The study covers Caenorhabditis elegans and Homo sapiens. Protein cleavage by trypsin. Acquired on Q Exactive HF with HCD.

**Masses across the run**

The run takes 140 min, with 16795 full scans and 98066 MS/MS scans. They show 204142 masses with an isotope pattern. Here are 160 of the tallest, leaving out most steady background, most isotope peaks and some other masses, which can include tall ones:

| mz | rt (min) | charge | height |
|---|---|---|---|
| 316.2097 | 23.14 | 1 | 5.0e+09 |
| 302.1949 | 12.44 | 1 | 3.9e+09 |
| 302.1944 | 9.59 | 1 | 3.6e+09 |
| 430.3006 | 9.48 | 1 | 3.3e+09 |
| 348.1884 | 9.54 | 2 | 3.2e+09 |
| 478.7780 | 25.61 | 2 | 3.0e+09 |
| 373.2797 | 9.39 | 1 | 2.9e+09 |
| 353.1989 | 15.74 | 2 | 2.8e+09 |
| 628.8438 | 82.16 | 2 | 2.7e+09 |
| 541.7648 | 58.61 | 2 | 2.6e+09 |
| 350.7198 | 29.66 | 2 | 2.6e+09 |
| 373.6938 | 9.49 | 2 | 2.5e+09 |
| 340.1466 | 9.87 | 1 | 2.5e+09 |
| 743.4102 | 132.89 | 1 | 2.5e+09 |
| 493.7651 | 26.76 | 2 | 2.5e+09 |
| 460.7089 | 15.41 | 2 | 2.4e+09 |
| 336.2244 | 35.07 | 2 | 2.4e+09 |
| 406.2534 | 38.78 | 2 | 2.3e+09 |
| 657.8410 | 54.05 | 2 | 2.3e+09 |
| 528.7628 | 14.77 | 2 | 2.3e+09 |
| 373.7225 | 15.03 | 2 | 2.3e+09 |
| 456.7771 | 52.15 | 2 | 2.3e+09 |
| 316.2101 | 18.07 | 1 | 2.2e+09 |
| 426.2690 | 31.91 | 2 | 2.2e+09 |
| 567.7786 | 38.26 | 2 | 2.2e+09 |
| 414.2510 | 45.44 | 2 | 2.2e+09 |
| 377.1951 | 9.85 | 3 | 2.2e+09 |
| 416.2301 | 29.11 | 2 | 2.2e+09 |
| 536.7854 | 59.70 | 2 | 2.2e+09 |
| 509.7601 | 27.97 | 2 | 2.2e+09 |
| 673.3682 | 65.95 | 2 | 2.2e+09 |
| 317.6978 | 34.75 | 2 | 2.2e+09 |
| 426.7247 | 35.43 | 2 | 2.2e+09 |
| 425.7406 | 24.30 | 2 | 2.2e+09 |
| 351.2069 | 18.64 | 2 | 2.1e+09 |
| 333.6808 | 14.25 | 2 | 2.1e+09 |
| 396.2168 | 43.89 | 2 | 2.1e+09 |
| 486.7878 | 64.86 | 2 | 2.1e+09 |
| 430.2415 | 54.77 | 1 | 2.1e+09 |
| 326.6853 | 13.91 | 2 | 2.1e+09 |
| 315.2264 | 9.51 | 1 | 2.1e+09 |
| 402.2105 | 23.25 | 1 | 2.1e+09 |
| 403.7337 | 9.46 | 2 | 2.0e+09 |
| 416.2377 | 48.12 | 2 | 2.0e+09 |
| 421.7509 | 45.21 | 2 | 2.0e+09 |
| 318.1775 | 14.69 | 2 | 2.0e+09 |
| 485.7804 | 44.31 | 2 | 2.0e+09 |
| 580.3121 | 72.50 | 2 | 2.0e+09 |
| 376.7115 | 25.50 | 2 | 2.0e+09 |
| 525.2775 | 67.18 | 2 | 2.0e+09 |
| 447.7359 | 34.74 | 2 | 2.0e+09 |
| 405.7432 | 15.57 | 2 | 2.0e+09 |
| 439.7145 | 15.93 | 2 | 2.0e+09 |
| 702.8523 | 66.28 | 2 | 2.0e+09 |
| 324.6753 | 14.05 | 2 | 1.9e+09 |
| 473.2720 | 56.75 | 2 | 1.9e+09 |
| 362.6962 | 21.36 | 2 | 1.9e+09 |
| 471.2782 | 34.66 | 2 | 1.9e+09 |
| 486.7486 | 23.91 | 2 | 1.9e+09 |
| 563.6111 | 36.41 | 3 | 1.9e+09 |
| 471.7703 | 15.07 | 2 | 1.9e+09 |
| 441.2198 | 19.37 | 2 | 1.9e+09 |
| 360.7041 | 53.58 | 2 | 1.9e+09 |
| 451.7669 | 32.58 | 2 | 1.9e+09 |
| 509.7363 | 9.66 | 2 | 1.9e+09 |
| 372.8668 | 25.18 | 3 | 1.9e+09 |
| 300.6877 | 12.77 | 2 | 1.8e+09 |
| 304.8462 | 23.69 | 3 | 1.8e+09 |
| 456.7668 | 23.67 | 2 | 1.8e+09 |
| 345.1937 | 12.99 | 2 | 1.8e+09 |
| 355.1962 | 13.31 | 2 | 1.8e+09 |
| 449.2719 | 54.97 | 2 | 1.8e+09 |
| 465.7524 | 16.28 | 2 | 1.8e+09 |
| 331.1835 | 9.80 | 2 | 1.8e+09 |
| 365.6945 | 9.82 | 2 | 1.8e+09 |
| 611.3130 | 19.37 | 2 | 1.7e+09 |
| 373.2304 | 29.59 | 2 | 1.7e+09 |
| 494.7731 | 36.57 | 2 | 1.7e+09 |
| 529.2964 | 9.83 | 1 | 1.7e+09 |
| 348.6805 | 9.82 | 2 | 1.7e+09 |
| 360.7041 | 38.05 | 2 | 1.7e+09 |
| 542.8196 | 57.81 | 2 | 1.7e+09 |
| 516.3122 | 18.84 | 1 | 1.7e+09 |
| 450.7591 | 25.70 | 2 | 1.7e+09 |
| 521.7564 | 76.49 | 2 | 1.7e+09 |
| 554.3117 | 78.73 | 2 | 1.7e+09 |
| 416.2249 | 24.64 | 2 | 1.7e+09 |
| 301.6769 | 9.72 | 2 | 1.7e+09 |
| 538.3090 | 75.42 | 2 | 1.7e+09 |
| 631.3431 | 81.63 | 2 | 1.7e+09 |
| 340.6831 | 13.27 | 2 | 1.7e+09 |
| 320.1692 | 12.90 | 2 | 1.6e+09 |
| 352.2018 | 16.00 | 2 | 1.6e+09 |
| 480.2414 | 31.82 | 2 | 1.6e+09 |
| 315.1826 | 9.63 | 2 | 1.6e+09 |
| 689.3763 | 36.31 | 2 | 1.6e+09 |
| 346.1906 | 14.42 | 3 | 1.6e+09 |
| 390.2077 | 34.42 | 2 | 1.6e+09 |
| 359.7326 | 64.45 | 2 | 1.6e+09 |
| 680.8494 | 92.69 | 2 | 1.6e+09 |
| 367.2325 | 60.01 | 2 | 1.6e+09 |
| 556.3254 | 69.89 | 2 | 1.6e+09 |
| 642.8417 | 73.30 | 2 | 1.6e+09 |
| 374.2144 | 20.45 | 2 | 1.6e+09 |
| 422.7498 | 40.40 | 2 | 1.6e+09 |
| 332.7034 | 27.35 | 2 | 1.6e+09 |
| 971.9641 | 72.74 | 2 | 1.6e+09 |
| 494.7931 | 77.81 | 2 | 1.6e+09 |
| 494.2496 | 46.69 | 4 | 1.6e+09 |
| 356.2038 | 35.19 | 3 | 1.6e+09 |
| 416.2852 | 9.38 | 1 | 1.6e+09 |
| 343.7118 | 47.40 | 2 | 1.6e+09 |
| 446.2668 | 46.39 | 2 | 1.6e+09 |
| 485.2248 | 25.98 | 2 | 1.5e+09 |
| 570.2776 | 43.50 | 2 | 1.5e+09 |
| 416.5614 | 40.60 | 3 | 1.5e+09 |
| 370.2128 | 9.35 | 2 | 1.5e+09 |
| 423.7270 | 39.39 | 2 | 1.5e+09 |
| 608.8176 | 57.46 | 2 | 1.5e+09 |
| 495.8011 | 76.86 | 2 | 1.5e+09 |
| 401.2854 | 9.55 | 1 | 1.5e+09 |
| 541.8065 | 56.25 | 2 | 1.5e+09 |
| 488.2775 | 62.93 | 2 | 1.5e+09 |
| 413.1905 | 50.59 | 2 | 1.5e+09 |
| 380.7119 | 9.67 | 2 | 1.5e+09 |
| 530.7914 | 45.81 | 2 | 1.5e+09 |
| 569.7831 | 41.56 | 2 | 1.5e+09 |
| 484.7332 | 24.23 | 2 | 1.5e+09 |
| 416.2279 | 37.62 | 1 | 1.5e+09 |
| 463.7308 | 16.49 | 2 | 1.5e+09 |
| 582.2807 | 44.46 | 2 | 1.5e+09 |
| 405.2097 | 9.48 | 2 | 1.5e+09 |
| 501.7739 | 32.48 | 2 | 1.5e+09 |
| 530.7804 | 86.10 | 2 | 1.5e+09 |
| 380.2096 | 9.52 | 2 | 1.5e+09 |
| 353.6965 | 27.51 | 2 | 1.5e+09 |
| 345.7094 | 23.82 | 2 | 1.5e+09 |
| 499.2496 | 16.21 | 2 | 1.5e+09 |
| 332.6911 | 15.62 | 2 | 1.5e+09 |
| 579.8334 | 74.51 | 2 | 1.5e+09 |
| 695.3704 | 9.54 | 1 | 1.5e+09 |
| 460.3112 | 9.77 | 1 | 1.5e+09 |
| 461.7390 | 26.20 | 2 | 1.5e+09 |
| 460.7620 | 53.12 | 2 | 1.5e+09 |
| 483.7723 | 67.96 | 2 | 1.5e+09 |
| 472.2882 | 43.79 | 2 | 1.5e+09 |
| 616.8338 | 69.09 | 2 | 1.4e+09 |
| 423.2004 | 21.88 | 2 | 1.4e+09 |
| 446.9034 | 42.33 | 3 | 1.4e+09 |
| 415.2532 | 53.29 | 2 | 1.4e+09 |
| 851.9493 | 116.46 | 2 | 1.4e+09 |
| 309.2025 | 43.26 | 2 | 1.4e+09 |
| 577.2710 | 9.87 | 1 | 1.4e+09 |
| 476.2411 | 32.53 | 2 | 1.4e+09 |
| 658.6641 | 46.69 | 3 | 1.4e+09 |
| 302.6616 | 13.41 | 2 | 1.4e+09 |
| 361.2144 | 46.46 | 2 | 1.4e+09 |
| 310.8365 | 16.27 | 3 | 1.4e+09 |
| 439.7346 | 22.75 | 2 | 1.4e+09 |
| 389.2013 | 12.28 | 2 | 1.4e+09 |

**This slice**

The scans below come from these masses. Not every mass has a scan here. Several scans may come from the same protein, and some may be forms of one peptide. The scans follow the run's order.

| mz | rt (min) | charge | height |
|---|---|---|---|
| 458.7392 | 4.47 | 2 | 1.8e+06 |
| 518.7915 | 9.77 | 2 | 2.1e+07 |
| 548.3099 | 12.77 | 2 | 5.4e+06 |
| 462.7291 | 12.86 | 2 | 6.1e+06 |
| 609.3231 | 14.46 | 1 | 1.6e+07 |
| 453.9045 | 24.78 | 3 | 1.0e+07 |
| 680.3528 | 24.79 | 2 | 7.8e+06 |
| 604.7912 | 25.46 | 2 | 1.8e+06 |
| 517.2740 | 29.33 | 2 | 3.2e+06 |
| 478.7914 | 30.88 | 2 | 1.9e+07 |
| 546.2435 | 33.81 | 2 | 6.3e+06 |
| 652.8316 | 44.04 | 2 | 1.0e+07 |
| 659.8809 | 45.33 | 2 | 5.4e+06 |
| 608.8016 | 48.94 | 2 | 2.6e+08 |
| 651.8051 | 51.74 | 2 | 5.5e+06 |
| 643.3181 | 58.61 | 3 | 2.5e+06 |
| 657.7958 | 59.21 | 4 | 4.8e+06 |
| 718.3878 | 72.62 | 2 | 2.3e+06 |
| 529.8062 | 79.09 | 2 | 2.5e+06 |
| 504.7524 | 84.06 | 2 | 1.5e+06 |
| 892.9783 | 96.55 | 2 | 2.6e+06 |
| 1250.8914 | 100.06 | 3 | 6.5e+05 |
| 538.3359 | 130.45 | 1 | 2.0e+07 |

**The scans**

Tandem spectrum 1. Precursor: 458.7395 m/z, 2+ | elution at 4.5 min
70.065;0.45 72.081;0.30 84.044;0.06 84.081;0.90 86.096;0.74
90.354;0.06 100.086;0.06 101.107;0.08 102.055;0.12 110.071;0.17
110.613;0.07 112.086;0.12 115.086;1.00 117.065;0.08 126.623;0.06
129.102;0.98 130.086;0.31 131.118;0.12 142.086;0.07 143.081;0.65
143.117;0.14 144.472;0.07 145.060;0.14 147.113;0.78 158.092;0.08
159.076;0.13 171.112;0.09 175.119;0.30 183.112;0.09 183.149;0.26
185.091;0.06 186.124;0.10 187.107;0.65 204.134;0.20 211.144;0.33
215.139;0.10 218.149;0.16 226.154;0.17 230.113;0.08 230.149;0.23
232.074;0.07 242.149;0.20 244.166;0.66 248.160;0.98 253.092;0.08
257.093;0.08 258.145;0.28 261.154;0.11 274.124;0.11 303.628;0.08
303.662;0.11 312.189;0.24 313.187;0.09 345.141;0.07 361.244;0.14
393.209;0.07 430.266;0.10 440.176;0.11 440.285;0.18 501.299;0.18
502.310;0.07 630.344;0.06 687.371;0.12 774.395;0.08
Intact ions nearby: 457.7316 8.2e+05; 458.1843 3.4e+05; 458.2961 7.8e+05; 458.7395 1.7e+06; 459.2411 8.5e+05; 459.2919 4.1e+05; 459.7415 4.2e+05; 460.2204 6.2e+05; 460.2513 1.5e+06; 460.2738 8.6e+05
Leading candidate: AASGEAK[+58.0055]PK
Certainty: 75%
Could also be: another sequence or form (prob. 25%)
Assigned peaks: y1 (147.113); y2 (244.166); y3 (430.266); y4 (501.299); y5 (630.344); y6 (687.371); y7 (774.395); b2 (143.081); b3 (230.113); y1-H2O (129.102); y1-NH3 (130.086); y2-H2O (226.154); a2 (115.086); internal ASGE (345.141); immonium P (70.065); immonium E-H2O (84.044); immonium K-NH3 (84.081); immonium K (101.107); immonium E (102.055)

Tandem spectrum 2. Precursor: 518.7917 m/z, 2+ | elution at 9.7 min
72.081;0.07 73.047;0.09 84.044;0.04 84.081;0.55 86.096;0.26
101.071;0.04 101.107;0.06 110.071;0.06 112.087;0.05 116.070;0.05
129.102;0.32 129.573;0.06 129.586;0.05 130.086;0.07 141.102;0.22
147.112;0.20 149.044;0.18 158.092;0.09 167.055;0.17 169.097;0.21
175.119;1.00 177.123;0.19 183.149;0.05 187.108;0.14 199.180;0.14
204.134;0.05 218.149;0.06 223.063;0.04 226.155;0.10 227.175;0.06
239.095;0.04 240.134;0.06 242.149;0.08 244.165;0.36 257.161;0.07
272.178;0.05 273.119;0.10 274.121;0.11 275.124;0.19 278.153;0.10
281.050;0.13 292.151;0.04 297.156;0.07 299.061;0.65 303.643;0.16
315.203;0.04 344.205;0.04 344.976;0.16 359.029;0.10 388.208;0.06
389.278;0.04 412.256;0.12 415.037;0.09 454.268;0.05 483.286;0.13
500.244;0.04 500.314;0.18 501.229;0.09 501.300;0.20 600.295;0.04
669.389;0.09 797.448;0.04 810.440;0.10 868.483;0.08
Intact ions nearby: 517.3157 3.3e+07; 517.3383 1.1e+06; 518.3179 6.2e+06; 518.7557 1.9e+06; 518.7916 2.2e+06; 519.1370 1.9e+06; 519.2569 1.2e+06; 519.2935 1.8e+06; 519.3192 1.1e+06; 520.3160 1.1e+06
Leading candidate: APAQK[+58.0055]APAPK
Certainty: 75%
Could also be: another sequence or form (prob. 25%)
Assigned peaks: y1 (147.112); y2 (244.165); y3 (315.203); y4 (412.256); y5 (483.286); y5^2 (242.149); y6 (669.389); y7 (797.448); y8 (868.483); b2 (169.097); b3 (240.134); y1-H2O (129.102); y1-NH3 (130.086); y2-H2O (226.155); b8-H2O^2 (388.208); a2 (141.102); internal PAQ (297.156); immonium Q-NH3 (84.044); immonium K-NH3 (84.081); immonium Q (101.071); immonium K (101.107)

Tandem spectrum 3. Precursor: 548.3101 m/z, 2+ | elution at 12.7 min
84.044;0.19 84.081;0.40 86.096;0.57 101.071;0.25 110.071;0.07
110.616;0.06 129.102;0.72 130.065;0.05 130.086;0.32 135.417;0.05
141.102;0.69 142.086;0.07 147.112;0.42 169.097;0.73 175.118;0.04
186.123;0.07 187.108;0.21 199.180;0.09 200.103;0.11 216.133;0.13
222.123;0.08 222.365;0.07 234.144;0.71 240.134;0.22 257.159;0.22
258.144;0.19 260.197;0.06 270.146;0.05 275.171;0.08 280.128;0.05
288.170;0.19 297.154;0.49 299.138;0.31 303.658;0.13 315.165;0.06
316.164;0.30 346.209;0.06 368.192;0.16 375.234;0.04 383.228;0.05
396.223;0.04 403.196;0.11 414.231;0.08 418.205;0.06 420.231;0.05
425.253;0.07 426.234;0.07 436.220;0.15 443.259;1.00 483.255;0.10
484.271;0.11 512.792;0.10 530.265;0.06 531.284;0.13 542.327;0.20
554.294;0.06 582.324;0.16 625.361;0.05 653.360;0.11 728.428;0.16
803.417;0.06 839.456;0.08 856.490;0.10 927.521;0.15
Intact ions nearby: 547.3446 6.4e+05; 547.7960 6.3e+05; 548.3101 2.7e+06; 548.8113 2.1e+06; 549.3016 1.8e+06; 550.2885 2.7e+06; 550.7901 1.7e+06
Leading candidate: APAQK[+58.0055]VPAQK
Certainty: 75%
Could also be: another sequence or form (prob. 25%)
Assigned peaks: y1 (147.112); y2 (275.171); y3 (346.209); y4 (443.259); y5 (542.327); y6 (728.428); y7 (856.490); y8 (927.521); y9^2 (512.792); b2 (169.097); b3 (240.134); b4 (368.192); b5 (554.294); b6 (653.360); y1-H2O (129.102); y1-NH3 (130.086); y2-H2O (257.159); y2-NH3 (258.144); y4-H2O (425.253); y4-NH3 (426.234); y7-NH3 (839.456); y7-NH3^2 (420.231); b3-H2O (222.123); a2 (141.102); a6 (625.361); internal AQ (200.103); internal PAQ (297.154); internal QK[+58.0055] (315.165); internal K[+58.0055]VP (383.228); internal VPAQ (396.223); internal QK[+58.0055]V (414.231); internal PAQK[+58.0055] (483.255); internal PAQK[+58.0055]V (582.324); immonium Q-NH3 (84.044); immonium K-NH3 (84.081); immonium Q (101.071)

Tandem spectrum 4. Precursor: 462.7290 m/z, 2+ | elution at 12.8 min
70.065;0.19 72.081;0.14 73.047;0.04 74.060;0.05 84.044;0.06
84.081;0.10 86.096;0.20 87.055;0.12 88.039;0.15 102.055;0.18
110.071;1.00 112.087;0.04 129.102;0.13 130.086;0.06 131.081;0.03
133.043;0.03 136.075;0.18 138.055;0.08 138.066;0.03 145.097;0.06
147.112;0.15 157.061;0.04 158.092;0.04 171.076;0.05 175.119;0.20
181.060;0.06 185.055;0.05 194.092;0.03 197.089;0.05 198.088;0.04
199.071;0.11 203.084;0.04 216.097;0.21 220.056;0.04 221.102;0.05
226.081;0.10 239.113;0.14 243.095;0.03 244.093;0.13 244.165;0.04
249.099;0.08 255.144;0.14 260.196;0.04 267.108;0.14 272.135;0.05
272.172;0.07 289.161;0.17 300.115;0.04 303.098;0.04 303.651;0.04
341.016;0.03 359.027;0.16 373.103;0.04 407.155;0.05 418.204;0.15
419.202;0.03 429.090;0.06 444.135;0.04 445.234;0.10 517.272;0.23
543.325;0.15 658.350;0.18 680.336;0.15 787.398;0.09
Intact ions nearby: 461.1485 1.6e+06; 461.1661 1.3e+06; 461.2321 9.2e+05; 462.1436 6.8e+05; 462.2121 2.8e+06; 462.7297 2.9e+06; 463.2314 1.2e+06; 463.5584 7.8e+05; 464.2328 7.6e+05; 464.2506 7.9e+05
Leading candidate: HEDSAIPR
Certainty: 99%
Assigned peaks: y1 (175.119); y2 (272.172); y5 (543.325); y6 (658.350); y7 (787.398); b2 (267.108); y1-NH3 (158.092); y2-NH3 (255.144); b2-H2O (249.099); b4-H2O^2 (226.081); a2 (239.113); immonium P (70.065); immonium E-H2O (84.044); immonium L/I (86.096); immonium D (88.039); immonium E (102.055); immonium H (110.071); immonium R-NH3 (112.087)

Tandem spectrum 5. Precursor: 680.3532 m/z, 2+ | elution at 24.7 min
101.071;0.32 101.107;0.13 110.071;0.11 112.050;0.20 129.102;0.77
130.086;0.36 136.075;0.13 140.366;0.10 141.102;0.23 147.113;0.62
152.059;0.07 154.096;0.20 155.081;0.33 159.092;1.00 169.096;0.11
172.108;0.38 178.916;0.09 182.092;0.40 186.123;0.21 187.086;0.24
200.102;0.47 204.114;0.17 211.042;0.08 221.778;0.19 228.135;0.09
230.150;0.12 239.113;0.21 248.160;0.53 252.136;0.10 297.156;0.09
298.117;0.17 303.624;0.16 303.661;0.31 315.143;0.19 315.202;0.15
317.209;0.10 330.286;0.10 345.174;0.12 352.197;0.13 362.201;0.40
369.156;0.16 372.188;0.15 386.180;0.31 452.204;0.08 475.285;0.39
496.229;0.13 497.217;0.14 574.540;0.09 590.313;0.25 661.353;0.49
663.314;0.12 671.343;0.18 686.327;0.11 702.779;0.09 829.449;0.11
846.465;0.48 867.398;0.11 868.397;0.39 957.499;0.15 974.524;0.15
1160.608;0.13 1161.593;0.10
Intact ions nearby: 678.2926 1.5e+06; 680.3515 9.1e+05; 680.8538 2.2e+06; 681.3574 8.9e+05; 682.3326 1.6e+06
Leading candidate: QAWQK[+57.0215]ADINTK
Certainty: 90%
Assigned peaks: y1 (147.113); y2 (248.160); y3 (362.201); y4 (475.285); y5 (590.313); y6 (661.353); y7 (846.465); y8 (974.524); y9 (1160.608); b2 (200.102); b3 (386.180); y1-H2O (129.102); y1-NH3 (130.086); y2-H2O (230.150); y3-NH3 (345.174); y7-NH3 (829.449); y8-NH3 (957.499); b2-H2O (182.092); b3-NH3 (369.156); b4-H2O (496.229); b4-NH3 (497.217); b7-H2O (867.398); b7-NH3 (868.397); a1 (101.071); a2 (172.108); precursor-H2O^2 (671.343); internal IN (228.135); internal WQ (315.143); internal K[+57.0215]AD (372.188); immonium K (101.107); immonium W (159.092)

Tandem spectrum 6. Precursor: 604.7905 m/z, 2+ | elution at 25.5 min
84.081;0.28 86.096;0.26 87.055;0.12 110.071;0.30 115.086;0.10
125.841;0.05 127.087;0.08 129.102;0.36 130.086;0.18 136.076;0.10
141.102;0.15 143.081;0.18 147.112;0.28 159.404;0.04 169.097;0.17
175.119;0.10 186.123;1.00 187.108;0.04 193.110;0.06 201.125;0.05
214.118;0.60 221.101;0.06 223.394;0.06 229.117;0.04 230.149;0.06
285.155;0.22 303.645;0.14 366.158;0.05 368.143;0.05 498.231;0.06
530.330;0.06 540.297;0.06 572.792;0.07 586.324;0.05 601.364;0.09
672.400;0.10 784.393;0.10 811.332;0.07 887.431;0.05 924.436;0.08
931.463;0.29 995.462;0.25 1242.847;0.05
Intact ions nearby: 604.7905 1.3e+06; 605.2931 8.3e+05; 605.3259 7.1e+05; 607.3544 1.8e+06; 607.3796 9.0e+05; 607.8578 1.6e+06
Leading candidate: NVALDRDM[+15.9949]MK
Certainty: 55%
Could also be: NVALDRDMM[+15.9949]K (prob. 40%)
These differ only in where the modification sits.
Assigned peaks, assuming the first: y1 (147.112); y8 (995.462); y8^2 (498.231); b2 (214.118); b3 (285.155); b7 (784.393); y1-H2O (129.102); y1-NH3 (130.086); y8-CH4SO (931.463); a1 (87.055); a2 (186.123); precursor-CH4SO^2 (572.792); internal LD-CO (201.125); internal LD (229.117); immonium K-NH3 (84.081); immonium L/I (86.096)

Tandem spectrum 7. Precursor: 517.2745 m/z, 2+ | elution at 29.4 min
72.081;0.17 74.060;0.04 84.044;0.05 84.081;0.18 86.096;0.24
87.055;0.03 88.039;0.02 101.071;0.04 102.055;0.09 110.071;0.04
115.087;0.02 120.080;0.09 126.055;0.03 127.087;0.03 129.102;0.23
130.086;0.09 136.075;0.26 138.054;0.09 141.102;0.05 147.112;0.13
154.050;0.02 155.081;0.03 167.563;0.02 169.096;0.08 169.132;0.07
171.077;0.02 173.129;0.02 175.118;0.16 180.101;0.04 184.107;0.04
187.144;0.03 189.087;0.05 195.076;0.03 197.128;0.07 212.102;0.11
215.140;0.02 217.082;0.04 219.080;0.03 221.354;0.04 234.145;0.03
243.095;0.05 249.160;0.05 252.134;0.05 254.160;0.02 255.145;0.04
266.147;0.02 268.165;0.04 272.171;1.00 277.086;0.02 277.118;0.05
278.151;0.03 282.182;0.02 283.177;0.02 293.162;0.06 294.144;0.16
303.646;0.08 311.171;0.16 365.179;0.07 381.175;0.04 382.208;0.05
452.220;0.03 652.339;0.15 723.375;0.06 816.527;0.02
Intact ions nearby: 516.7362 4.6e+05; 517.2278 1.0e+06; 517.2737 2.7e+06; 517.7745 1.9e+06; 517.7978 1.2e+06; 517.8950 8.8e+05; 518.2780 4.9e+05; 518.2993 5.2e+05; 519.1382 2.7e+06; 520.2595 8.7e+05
Leading candidate: NPVAPAPDPR
Certainty: 99%
Assigned peaks: y1 (175.118); y2 (272.171); y5^2 (278.151); y6 (652.339); y7 (723.375); b2 (212.102); b3 (311.171); b4 (382.208); y2-H2O (254.160); y2-NH3 (255.145); b2-NH3 (195.076); b3-H2O (293.162); b3-NH3 (294.144); b4-NH3 (365.179); a1 (87.055); a2 (184.107); a3 (283.177); internal AP-CO (141.102); internal AP (169.096); internal PV-CO (169.132); internal PV (197.128); internal PAP (266.147); internal PVA (268.165); internal PAPD (381.175); immonium V (72.081); immonium D (88.039)

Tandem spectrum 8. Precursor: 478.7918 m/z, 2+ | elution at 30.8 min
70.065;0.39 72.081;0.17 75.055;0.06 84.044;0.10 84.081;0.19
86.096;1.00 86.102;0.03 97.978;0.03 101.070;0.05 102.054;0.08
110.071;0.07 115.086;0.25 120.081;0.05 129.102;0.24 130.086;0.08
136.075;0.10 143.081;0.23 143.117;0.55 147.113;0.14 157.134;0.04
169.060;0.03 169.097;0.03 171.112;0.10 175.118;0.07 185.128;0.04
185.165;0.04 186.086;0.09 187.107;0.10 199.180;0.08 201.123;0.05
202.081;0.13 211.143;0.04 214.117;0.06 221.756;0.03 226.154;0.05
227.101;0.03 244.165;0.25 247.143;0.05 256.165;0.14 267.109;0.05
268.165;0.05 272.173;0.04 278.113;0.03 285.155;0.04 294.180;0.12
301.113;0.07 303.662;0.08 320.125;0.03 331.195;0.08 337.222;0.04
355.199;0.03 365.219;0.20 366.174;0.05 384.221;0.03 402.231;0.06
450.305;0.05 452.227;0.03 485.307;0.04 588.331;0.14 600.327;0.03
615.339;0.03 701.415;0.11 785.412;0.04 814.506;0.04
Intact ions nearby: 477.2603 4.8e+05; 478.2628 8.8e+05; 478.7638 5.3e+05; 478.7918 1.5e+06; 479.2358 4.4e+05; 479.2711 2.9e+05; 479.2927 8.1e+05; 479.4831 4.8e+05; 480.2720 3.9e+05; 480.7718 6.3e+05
Leading candidate: AALLK[+58.0055]ASPK
Certainty: 75%
Could also be: another sequence or form (prob. 25%)
Assigned peaks: y1 (147.113); y2 (244.165); y3 (331.195); y4 (402.231); y5 (588.331); y6 (701.415); y7 (814.506); b2 (143.081); b3 (256.165); y1-H2O (129.102); y1-NH3 (130.086); y2-H2O (226.154); y4-H2O (384.221); a2 (115.086); internal AL-CO (157.134); internal AL (185.128); immonium P (70.065); immonium K-NH3 (84.081); immonium L/I (86.096)

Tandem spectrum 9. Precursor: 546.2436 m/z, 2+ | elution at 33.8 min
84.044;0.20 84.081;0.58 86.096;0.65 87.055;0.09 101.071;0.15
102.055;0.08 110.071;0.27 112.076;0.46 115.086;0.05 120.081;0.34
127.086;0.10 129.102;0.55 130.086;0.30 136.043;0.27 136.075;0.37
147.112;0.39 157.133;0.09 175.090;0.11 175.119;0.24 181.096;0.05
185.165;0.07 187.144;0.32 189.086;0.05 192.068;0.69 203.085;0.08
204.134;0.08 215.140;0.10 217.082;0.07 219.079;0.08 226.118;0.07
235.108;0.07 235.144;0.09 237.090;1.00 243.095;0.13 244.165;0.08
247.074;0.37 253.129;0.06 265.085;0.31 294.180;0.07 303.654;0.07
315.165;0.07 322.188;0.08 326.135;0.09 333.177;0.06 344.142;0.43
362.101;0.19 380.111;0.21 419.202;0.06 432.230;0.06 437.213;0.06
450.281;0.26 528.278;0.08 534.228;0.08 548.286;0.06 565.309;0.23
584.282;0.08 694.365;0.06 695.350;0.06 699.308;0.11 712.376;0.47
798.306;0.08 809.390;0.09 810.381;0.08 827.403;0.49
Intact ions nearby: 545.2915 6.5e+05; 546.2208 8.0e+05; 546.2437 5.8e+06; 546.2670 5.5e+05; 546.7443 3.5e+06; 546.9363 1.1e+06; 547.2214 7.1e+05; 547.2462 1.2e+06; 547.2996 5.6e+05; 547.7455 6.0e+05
Leading candidate: M[+31.9898]TDFDRFK
Certainty: 90%
Assigned peaks: y1 (147.112); y2 (294.180); y3 (450.281); y4 (565.309); y5 (712.376); y6 (827.403); b2 (265.085); b3 (380.111); b6 (798.306); y1-H2O (129.102); y1-NH3 (130.086); y4-NH3 (548.286); y5-H2O (694.365); y5-NH3 (695.350); y6-H2O (809.390); y6-NH3 (810.381); b2-H2O (247.074); b3-H2O (362.101); a1 (136.043); a2 (237.090); internal TD-CO (189.086); internal TD (217.082); internal FDR (419.202); internal DFDR (534.228); immonium K-NH3 (84.081); immonium F (120.081)

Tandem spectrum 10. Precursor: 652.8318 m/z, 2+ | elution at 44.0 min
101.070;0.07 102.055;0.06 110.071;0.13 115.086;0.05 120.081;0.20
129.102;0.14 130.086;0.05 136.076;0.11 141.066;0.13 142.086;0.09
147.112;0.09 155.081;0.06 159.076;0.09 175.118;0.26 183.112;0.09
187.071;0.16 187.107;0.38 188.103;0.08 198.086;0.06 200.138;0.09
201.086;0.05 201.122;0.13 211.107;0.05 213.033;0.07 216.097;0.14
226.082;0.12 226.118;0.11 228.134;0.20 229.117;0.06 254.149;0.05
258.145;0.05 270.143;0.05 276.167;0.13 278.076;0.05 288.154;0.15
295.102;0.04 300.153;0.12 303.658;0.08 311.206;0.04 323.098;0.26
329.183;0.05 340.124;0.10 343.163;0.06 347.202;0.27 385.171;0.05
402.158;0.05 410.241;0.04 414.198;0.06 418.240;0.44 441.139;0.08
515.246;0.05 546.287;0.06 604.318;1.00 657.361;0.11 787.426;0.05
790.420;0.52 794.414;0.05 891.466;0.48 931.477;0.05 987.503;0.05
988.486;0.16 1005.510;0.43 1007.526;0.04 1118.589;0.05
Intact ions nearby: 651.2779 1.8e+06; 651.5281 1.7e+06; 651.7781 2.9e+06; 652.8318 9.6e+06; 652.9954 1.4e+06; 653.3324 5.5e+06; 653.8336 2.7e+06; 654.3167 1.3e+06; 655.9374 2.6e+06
Leading candidate: ADINTK[+58.0055]WAATR
Certainty: 75%
Could also be: another sequence or form (prob. 25%)
Assigned peaks: y1 (175.118); y2 (276.167); y3 (347.202); y4 (418.240); y5 (604.318); y6 (790.420); y7 (891.466); y8 (1005.510); y9 (1118.589); b2 (187.071); b3 (300.153); b4 (414.198); b5 (515.246); y8-H2O (987.503); y8-NH3 (988.486); a2 (159.076); internal NT-CO (188.103); internal NT-H2O (198.086); internal IN-CO (200.138); internal DI-CO (201.122); internal NT (216.097); internal IN (228.134); internal DI (229.117); internal TK[+58.0055]-H2O (270.143); internal TK[+58.0055] (288.154); internal INT (329.183); internal DIN (343.163)

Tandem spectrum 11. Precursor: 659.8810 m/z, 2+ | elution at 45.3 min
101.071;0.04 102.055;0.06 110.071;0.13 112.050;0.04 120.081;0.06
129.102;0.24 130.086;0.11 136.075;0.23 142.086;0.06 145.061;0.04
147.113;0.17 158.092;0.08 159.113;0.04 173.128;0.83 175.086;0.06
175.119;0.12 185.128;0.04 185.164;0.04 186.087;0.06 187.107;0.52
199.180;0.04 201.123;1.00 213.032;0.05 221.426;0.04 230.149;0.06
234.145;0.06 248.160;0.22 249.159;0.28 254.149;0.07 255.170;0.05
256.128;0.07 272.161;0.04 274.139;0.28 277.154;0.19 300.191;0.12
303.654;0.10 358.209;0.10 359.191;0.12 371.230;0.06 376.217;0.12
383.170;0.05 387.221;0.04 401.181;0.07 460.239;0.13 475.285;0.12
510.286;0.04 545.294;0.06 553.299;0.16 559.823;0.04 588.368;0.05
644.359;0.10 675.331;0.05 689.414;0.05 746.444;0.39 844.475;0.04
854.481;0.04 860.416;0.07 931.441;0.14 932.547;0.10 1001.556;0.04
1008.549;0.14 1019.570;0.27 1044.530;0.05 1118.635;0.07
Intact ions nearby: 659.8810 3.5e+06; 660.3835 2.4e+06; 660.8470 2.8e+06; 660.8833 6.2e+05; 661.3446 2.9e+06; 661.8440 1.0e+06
Leading candidate: SLVSK[+58.0055]GTLVQTK
Certainty: 75%
Could also be: another sequence or form (prob. 25%)
Assigned peaks: y1 (147.113); y2 (248.160); y3 (376.217); y4 (475.285); y5 (588.368); y6 (689.414); y7 (746.444); y8 (932.547); y9 (1019.570); y9^2 (510.286); y10 (1118.635); y10^2 (559.823); b2 (201.123); b3 (300.191); b4 (387.221); b8 (844.475); y1-H2O (129.102); y1-NH3 (130.086); y2-H2O (230.149); y3-H2O (358.209); y3-NH3 (359.191); y9-H2O (1001.556); a2 (173.128); internal VS-CO (159.113); internal VS (187.107); internal GTL-H2O (254.149); internal SK[+58.0055]-H2O (256.128); internal GTL (272.161); internal SK[+58.0055] (274.139); internal GTLV (371.230); immonium Q (101.071)

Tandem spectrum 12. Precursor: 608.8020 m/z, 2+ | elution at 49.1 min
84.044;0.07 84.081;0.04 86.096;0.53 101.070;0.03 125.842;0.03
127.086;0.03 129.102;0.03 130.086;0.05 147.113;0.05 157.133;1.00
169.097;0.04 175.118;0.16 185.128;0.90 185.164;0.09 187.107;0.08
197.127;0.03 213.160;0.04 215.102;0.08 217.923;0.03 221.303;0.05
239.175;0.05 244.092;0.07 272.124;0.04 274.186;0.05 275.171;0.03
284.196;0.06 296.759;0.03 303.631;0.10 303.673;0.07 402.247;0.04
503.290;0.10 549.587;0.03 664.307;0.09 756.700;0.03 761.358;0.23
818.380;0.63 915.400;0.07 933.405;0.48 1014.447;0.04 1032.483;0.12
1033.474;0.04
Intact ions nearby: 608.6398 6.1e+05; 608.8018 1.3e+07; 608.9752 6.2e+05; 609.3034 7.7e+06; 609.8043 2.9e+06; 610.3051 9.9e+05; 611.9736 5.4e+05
Leading candidate: ALVDGPC[+57.0215]TQ[+0.9840]VR
Certainty: 75%
Could also be: another sequence or form (prob. 25%)
Assigned peaks: y1 (175.118); y2 (274.186); y5 (664.307); y6 (761.358); y7 (818.380); y8 (933.405); y9 (1032.483); b2 (185.128); b3 (284.196); y8-H2O (915.400); a2 (157.133); internal LV-CO (185.164); internal VD-CO (187.107); internal LV (213.160); internal VD (215.102); internal VDG (272.124); immonium L/I (86.096)

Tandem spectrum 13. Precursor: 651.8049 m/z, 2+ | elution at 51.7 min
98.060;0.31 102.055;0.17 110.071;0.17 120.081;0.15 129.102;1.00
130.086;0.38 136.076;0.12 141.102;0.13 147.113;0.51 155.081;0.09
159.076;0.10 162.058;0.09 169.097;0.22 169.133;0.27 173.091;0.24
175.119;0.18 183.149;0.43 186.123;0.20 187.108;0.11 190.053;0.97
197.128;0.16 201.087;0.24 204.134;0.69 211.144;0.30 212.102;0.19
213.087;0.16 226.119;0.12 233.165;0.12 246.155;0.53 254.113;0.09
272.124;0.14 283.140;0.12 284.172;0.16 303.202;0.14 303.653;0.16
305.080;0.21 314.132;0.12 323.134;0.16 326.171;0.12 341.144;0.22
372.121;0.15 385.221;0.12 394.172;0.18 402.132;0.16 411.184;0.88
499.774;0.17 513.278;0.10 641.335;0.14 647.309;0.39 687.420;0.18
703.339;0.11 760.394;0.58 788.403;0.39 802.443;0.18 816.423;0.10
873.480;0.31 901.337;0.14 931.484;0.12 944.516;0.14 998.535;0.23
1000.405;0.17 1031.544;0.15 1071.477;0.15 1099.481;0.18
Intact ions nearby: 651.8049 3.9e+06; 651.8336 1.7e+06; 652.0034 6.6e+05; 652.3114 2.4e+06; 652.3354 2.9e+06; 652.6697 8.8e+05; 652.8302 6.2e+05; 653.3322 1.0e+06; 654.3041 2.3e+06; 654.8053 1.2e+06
Leading candidate: [+42.0106]-M[+15.9949]DPLFQQTHK
Certainty: 90%
Assigned peaks: y1 (147.113); y2 (284.172); y3 (385.221); y4 (513.278); y5 (641.335); y6 (788.403); y8 (998.535); y8^2 (499.774); b1 (190.053); b2 (305.080); b3 (402.132); y1-H2O (129.102); y1-NH3 (130.086); a1 (162.058); internal DPL (326.171); immonium H (110.071); immonium F (120.081)

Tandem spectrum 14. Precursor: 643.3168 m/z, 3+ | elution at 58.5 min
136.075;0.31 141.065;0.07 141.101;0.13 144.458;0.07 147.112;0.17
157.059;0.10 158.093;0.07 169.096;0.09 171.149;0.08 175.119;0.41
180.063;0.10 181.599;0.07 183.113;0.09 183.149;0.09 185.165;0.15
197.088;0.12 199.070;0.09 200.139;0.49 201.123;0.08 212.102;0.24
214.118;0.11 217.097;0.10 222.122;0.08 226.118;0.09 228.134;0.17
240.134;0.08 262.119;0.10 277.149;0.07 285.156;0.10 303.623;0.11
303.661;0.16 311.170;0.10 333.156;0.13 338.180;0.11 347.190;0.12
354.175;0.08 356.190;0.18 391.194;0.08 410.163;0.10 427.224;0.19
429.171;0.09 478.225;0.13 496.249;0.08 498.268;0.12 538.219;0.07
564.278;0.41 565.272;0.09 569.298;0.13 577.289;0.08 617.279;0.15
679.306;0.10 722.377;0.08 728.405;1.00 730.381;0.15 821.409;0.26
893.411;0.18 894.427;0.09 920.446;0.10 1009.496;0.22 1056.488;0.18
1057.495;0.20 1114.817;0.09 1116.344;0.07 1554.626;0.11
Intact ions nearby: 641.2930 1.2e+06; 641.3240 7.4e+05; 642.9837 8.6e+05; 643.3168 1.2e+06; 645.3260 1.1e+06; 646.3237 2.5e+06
Leading candidate: AAAAAAAATMALAAPSSPTPES
Certainty: 80%
Could also be: another sequence or form (prob. 20%)
Assigned peaks: y6 (617.279); b3 (214.118); b4 (285.156); b5 (356.190); b6 (427.224); b7 (498.268); b8 (569.298); b5-H2O (338.180)

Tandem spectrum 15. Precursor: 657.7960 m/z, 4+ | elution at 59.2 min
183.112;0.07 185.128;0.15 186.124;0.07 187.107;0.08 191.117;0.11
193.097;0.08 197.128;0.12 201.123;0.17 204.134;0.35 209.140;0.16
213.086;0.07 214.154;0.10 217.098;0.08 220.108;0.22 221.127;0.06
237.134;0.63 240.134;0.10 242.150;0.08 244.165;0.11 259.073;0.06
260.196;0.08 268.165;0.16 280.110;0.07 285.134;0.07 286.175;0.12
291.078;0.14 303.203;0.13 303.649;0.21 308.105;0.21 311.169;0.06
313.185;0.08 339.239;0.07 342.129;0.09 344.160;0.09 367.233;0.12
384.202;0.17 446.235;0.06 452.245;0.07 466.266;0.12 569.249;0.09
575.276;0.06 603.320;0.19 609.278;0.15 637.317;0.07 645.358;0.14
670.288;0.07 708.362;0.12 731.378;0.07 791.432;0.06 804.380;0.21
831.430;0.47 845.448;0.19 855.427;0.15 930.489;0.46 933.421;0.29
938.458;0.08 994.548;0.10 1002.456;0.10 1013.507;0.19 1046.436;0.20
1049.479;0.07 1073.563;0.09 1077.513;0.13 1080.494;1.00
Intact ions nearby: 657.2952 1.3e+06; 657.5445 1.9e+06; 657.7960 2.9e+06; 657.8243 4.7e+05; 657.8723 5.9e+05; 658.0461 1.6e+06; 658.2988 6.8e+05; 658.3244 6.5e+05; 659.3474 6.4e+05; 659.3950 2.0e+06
Leading candidate: FC[+57.0215]SLC[+57.0215]HATFNDPVM[+15.9949]AQQHYVGK picked at isotope +2
Certainty: 85%
Could also be: another sequence or form (prob. 15%)
Assigned peaks: y2 (204.134); y3 (303.203); y4 (466.266); y5 (603.320); y6 (731.378); y8 (930.489); y9 (1077.513); y11^2 (637.317); b2 (308.105); y2-H2O (186.124); y2-NH3 (187.107); y3-NH3 (286.175); y9-CH4SO (1013.507); a2 (280.110); internal PVM[+15.9949] (344.160)

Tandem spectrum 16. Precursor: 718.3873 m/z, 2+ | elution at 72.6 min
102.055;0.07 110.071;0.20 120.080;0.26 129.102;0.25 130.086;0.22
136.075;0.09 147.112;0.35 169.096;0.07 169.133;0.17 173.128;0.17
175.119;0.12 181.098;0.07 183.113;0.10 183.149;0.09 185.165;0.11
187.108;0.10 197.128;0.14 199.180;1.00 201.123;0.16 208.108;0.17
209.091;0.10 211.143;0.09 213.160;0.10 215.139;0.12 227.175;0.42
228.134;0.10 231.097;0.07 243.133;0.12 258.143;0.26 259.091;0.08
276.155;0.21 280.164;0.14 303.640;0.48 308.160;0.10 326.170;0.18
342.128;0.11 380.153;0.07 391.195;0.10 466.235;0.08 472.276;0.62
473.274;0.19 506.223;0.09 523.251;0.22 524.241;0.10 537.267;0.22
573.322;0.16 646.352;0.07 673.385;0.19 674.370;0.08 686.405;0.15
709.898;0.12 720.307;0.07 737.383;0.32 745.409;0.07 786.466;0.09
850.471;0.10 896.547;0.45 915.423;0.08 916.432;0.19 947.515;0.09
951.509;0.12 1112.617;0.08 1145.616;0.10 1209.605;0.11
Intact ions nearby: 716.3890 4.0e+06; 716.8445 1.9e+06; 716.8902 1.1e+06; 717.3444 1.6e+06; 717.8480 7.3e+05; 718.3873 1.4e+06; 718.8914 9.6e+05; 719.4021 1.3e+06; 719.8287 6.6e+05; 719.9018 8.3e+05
Leading candidate: LIEETISIAM[+15.9949]ATK
Certainty: 99%
Assigned peaks: y1 (147.112); y4 (466.235); y5 (537.267); y7 (737.383); y8 (850.471); y9 (951.509); y11 (1209.605); b2 (227.175); y1-H2O (129.102); y1-NH3 (130.086); y5-CH4SO (473.274); y7-CH4SO (673.385); y8-CH4SO (786.466); a2 (199.180); immonium E (102.055)

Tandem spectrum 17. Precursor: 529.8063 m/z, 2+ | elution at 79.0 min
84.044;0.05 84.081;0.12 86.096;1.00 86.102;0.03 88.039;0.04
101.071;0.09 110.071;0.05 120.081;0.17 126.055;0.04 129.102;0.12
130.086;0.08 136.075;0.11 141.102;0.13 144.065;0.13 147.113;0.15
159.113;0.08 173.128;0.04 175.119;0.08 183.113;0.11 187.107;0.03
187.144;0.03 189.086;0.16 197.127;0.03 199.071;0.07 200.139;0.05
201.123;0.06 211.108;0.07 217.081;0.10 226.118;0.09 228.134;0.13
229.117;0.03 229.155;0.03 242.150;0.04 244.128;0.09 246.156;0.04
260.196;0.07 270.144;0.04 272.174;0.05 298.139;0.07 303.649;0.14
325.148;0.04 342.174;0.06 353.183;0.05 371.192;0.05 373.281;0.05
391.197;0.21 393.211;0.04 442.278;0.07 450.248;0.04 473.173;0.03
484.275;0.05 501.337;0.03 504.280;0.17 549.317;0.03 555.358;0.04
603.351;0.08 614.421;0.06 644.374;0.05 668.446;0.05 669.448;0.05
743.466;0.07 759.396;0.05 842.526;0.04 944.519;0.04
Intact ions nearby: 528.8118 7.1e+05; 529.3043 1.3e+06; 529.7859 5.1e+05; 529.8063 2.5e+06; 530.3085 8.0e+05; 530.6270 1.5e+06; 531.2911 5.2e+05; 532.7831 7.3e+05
Leading candidate: DTVELQLLK
Certainty: 99%
Assigned peaks: y1 (147.113); y2 (260.196); y3 (373.281); y4 (501.337); y5 (614.421); y6 (743.466); y7 (842.526); b2 (217.081); y1-H2O (129.102); y1-NH3 (130.086); b2-H2O (199.071); b3-H2O (298.139); a1 (88.039); a2 (189.086); internal ELQ-H2O (353.183); internal ELQ (371.192); internal ELQL (484.275); immonium E-H2O (84.044); immonium K-NH3 (84.081); immonium L/I (86.096); immonium Q (101.071)

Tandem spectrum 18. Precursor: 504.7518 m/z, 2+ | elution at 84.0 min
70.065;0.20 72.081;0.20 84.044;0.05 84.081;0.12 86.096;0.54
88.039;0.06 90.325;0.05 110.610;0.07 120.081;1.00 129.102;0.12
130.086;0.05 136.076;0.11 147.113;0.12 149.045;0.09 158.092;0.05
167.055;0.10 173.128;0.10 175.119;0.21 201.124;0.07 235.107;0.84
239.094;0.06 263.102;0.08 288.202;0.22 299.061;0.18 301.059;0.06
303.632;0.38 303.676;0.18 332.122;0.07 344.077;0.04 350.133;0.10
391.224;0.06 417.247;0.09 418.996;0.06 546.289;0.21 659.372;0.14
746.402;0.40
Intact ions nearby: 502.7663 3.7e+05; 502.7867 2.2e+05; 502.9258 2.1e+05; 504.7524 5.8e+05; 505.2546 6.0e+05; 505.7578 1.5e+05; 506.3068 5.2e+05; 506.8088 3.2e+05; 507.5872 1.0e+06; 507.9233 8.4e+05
Leading candidate: DFSLEQ[+0.9840]LR
Certainty: 99%
Assigned peaks: y1 (175.119); y2 (288.202); y3 (417.247); y4 (546.289); y5 (659.372); y6 (746.402); b2 (263.102); b3 (350.133); y1-NH3 (158.092); b3-H2O (332.122); a1 (88.039); a2 (235.107); internal SL-CO (173.128); internal SL (201.124); immonium E-H2O (84.044); immonium L/I (86.096); immonium F (120.081)

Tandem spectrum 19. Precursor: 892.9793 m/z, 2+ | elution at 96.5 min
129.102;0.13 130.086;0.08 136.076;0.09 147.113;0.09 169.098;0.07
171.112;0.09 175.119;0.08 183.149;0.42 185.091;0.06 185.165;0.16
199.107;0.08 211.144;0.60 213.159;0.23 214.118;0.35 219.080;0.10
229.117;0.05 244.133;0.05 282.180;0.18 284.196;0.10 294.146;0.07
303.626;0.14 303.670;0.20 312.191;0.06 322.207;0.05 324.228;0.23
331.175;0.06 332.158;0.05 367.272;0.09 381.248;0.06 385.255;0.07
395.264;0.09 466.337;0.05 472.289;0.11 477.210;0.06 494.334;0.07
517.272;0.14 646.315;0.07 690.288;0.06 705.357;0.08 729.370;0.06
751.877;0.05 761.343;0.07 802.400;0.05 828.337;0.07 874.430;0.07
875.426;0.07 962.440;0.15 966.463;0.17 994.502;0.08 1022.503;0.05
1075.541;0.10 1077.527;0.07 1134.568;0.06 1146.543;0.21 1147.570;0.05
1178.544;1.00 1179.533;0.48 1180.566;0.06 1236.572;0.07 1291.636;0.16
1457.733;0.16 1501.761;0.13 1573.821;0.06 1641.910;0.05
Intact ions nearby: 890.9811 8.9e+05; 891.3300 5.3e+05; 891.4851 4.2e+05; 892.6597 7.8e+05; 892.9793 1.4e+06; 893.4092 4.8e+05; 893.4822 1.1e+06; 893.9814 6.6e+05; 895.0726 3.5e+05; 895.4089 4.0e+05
Leading candidate: VLAPILPDNFSTPTGSR
Certainty: 99%
Assigned peaks: y1 (175.119); y5 (517.272); y7 (705.357); y9 (966.463); y11 (1178.544); y12 (1291.636); y12^2 (646.315); y14 (1501.761); b2 (213.159); b3 (284.196); b4 (381.248); b5 (494.334); a2 (185.165); a5 (466.337); internal LAP (282.180); internal PIL (324.228); internal LAPI (395.264)

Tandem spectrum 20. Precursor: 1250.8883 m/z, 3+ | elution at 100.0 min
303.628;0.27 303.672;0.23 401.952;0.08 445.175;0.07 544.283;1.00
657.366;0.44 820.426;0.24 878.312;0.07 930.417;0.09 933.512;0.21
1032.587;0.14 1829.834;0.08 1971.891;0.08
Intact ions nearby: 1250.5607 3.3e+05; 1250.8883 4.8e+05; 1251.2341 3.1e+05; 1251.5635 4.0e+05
Leading candidate: QGM[+15.9949]SHGELSSEAYNQVWEEC[+57.0215]YSQVLYLPGQSR picked at isotope +2
Certainty: 20%
Could also be: QGM[+15.9949]SHGELSSEAYNQVWEEC[+57.0215]YSQ[+0.9840]VLYLPGQSR picked at isotope +1 (prob. 15%); QGM[+15.9949]SHGELSSEAYN[+0.9840]QVWEEC[+57.0215]YSQVLYLPGQSR picked at isotope +1 (prob. 10%); another sequence or form (prob. 55%)
The extra dalton could be deamidation or an isotope peak.
Assigned peaks, assuming the first: y5 (544.283); y6 (657.366); y7 (820.426); y8 (933.512); y9 (1032.587)

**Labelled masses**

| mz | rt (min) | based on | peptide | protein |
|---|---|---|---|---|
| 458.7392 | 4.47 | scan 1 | AASGEAK[+58.0055]PK (uncertain) | H1-4 (or a close relative), if the peptide is right |
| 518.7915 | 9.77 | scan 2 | APAQK[+58.0055]APAPK (uncertain) | RPL14, if the peptide is right |
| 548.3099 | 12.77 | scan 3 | APAQK[+58.0055]VPAQK (uncertain) | RPL14, if the peptide is right |
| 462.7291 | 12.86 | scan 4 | HEDSAIPR | CDC5L |
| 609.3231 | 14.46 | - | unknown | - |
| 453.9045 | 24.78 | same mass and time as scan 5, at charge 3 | QAWQK[+57.0215]ADINTK | RPL14 |
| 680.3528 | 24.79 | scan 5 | QAWQK[+57.0215]ADINTK | RPL14 |
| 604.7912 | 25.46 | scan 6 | NVALDRDM[+15.9949]MK (site uncertain) | NCBP3 |
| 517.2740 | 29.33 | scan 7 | NPVAPAPDPR | UTP20 |
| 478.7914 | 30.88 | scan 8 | AALLK[+58.0055]ASPK (uncertain) | RPL14, if the peptide is right |
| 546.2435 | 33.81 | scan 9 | M[+31.9898]TDFDRFK | RPL14 |
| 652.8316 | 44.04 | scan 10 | ADINTK[+58.0055]WAATR (uncertain) | RPL14, if the peptide is right |
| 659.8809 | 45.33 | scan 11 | SLVSK[+58.0055]GTLVQTK (uncertain) | H1-4 (or a close relative), if the peptide is right |
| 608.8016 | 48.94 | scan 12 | ALVDGPC[+57.0215]TQ[+0.9840]VR (uncertain) | RPL14, if the peptide is right |
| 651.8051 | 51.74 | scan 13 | [+42.0106]-M[+15.9949]DPLFQQTHK | GOSR2 |
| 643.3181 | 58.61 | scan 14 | AAAAAAAATMALAAPSSPTPES (uncertain) | INCENP, if the peptide is right |
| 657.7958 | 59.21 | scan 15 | FC[+57.0215]SLC[+57.0215]HATFNDPVM[+15.9949]AQQHYVGK picked at isotope +2 | ZNF346 |
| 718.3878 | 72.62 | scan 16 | LIEETISIAM[+15.9949]ATK | GOSR1 |
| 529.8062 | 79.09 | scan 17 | DTVELQLLK | TRUB2 |
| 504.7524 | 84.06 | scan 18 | DFSLEQ[+0.9840]LR | PGRMC2 |
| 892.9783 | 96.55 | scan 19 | VLAPILPDNFSTPTGSR | INCENP |
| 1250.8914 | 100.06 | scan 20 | QGM[+15.9949]SHGELSSEAYNQVWEEC[+57.0215]YSQVLYLPGQSR picked at isotope +2 (only a guess) | CDC5L, if the peptide is right |
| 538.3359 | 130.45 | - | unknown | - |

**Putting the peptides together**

- Scans 5 and 9: 2 peptides of Large ribosomal subunit protein eL14 (RPL14, P50914, Homo sapiens). These scans cover residues 75-85 and 104-111 of its 215 residues. Scans 2, 3, 8, 10 and 12 may belong here too.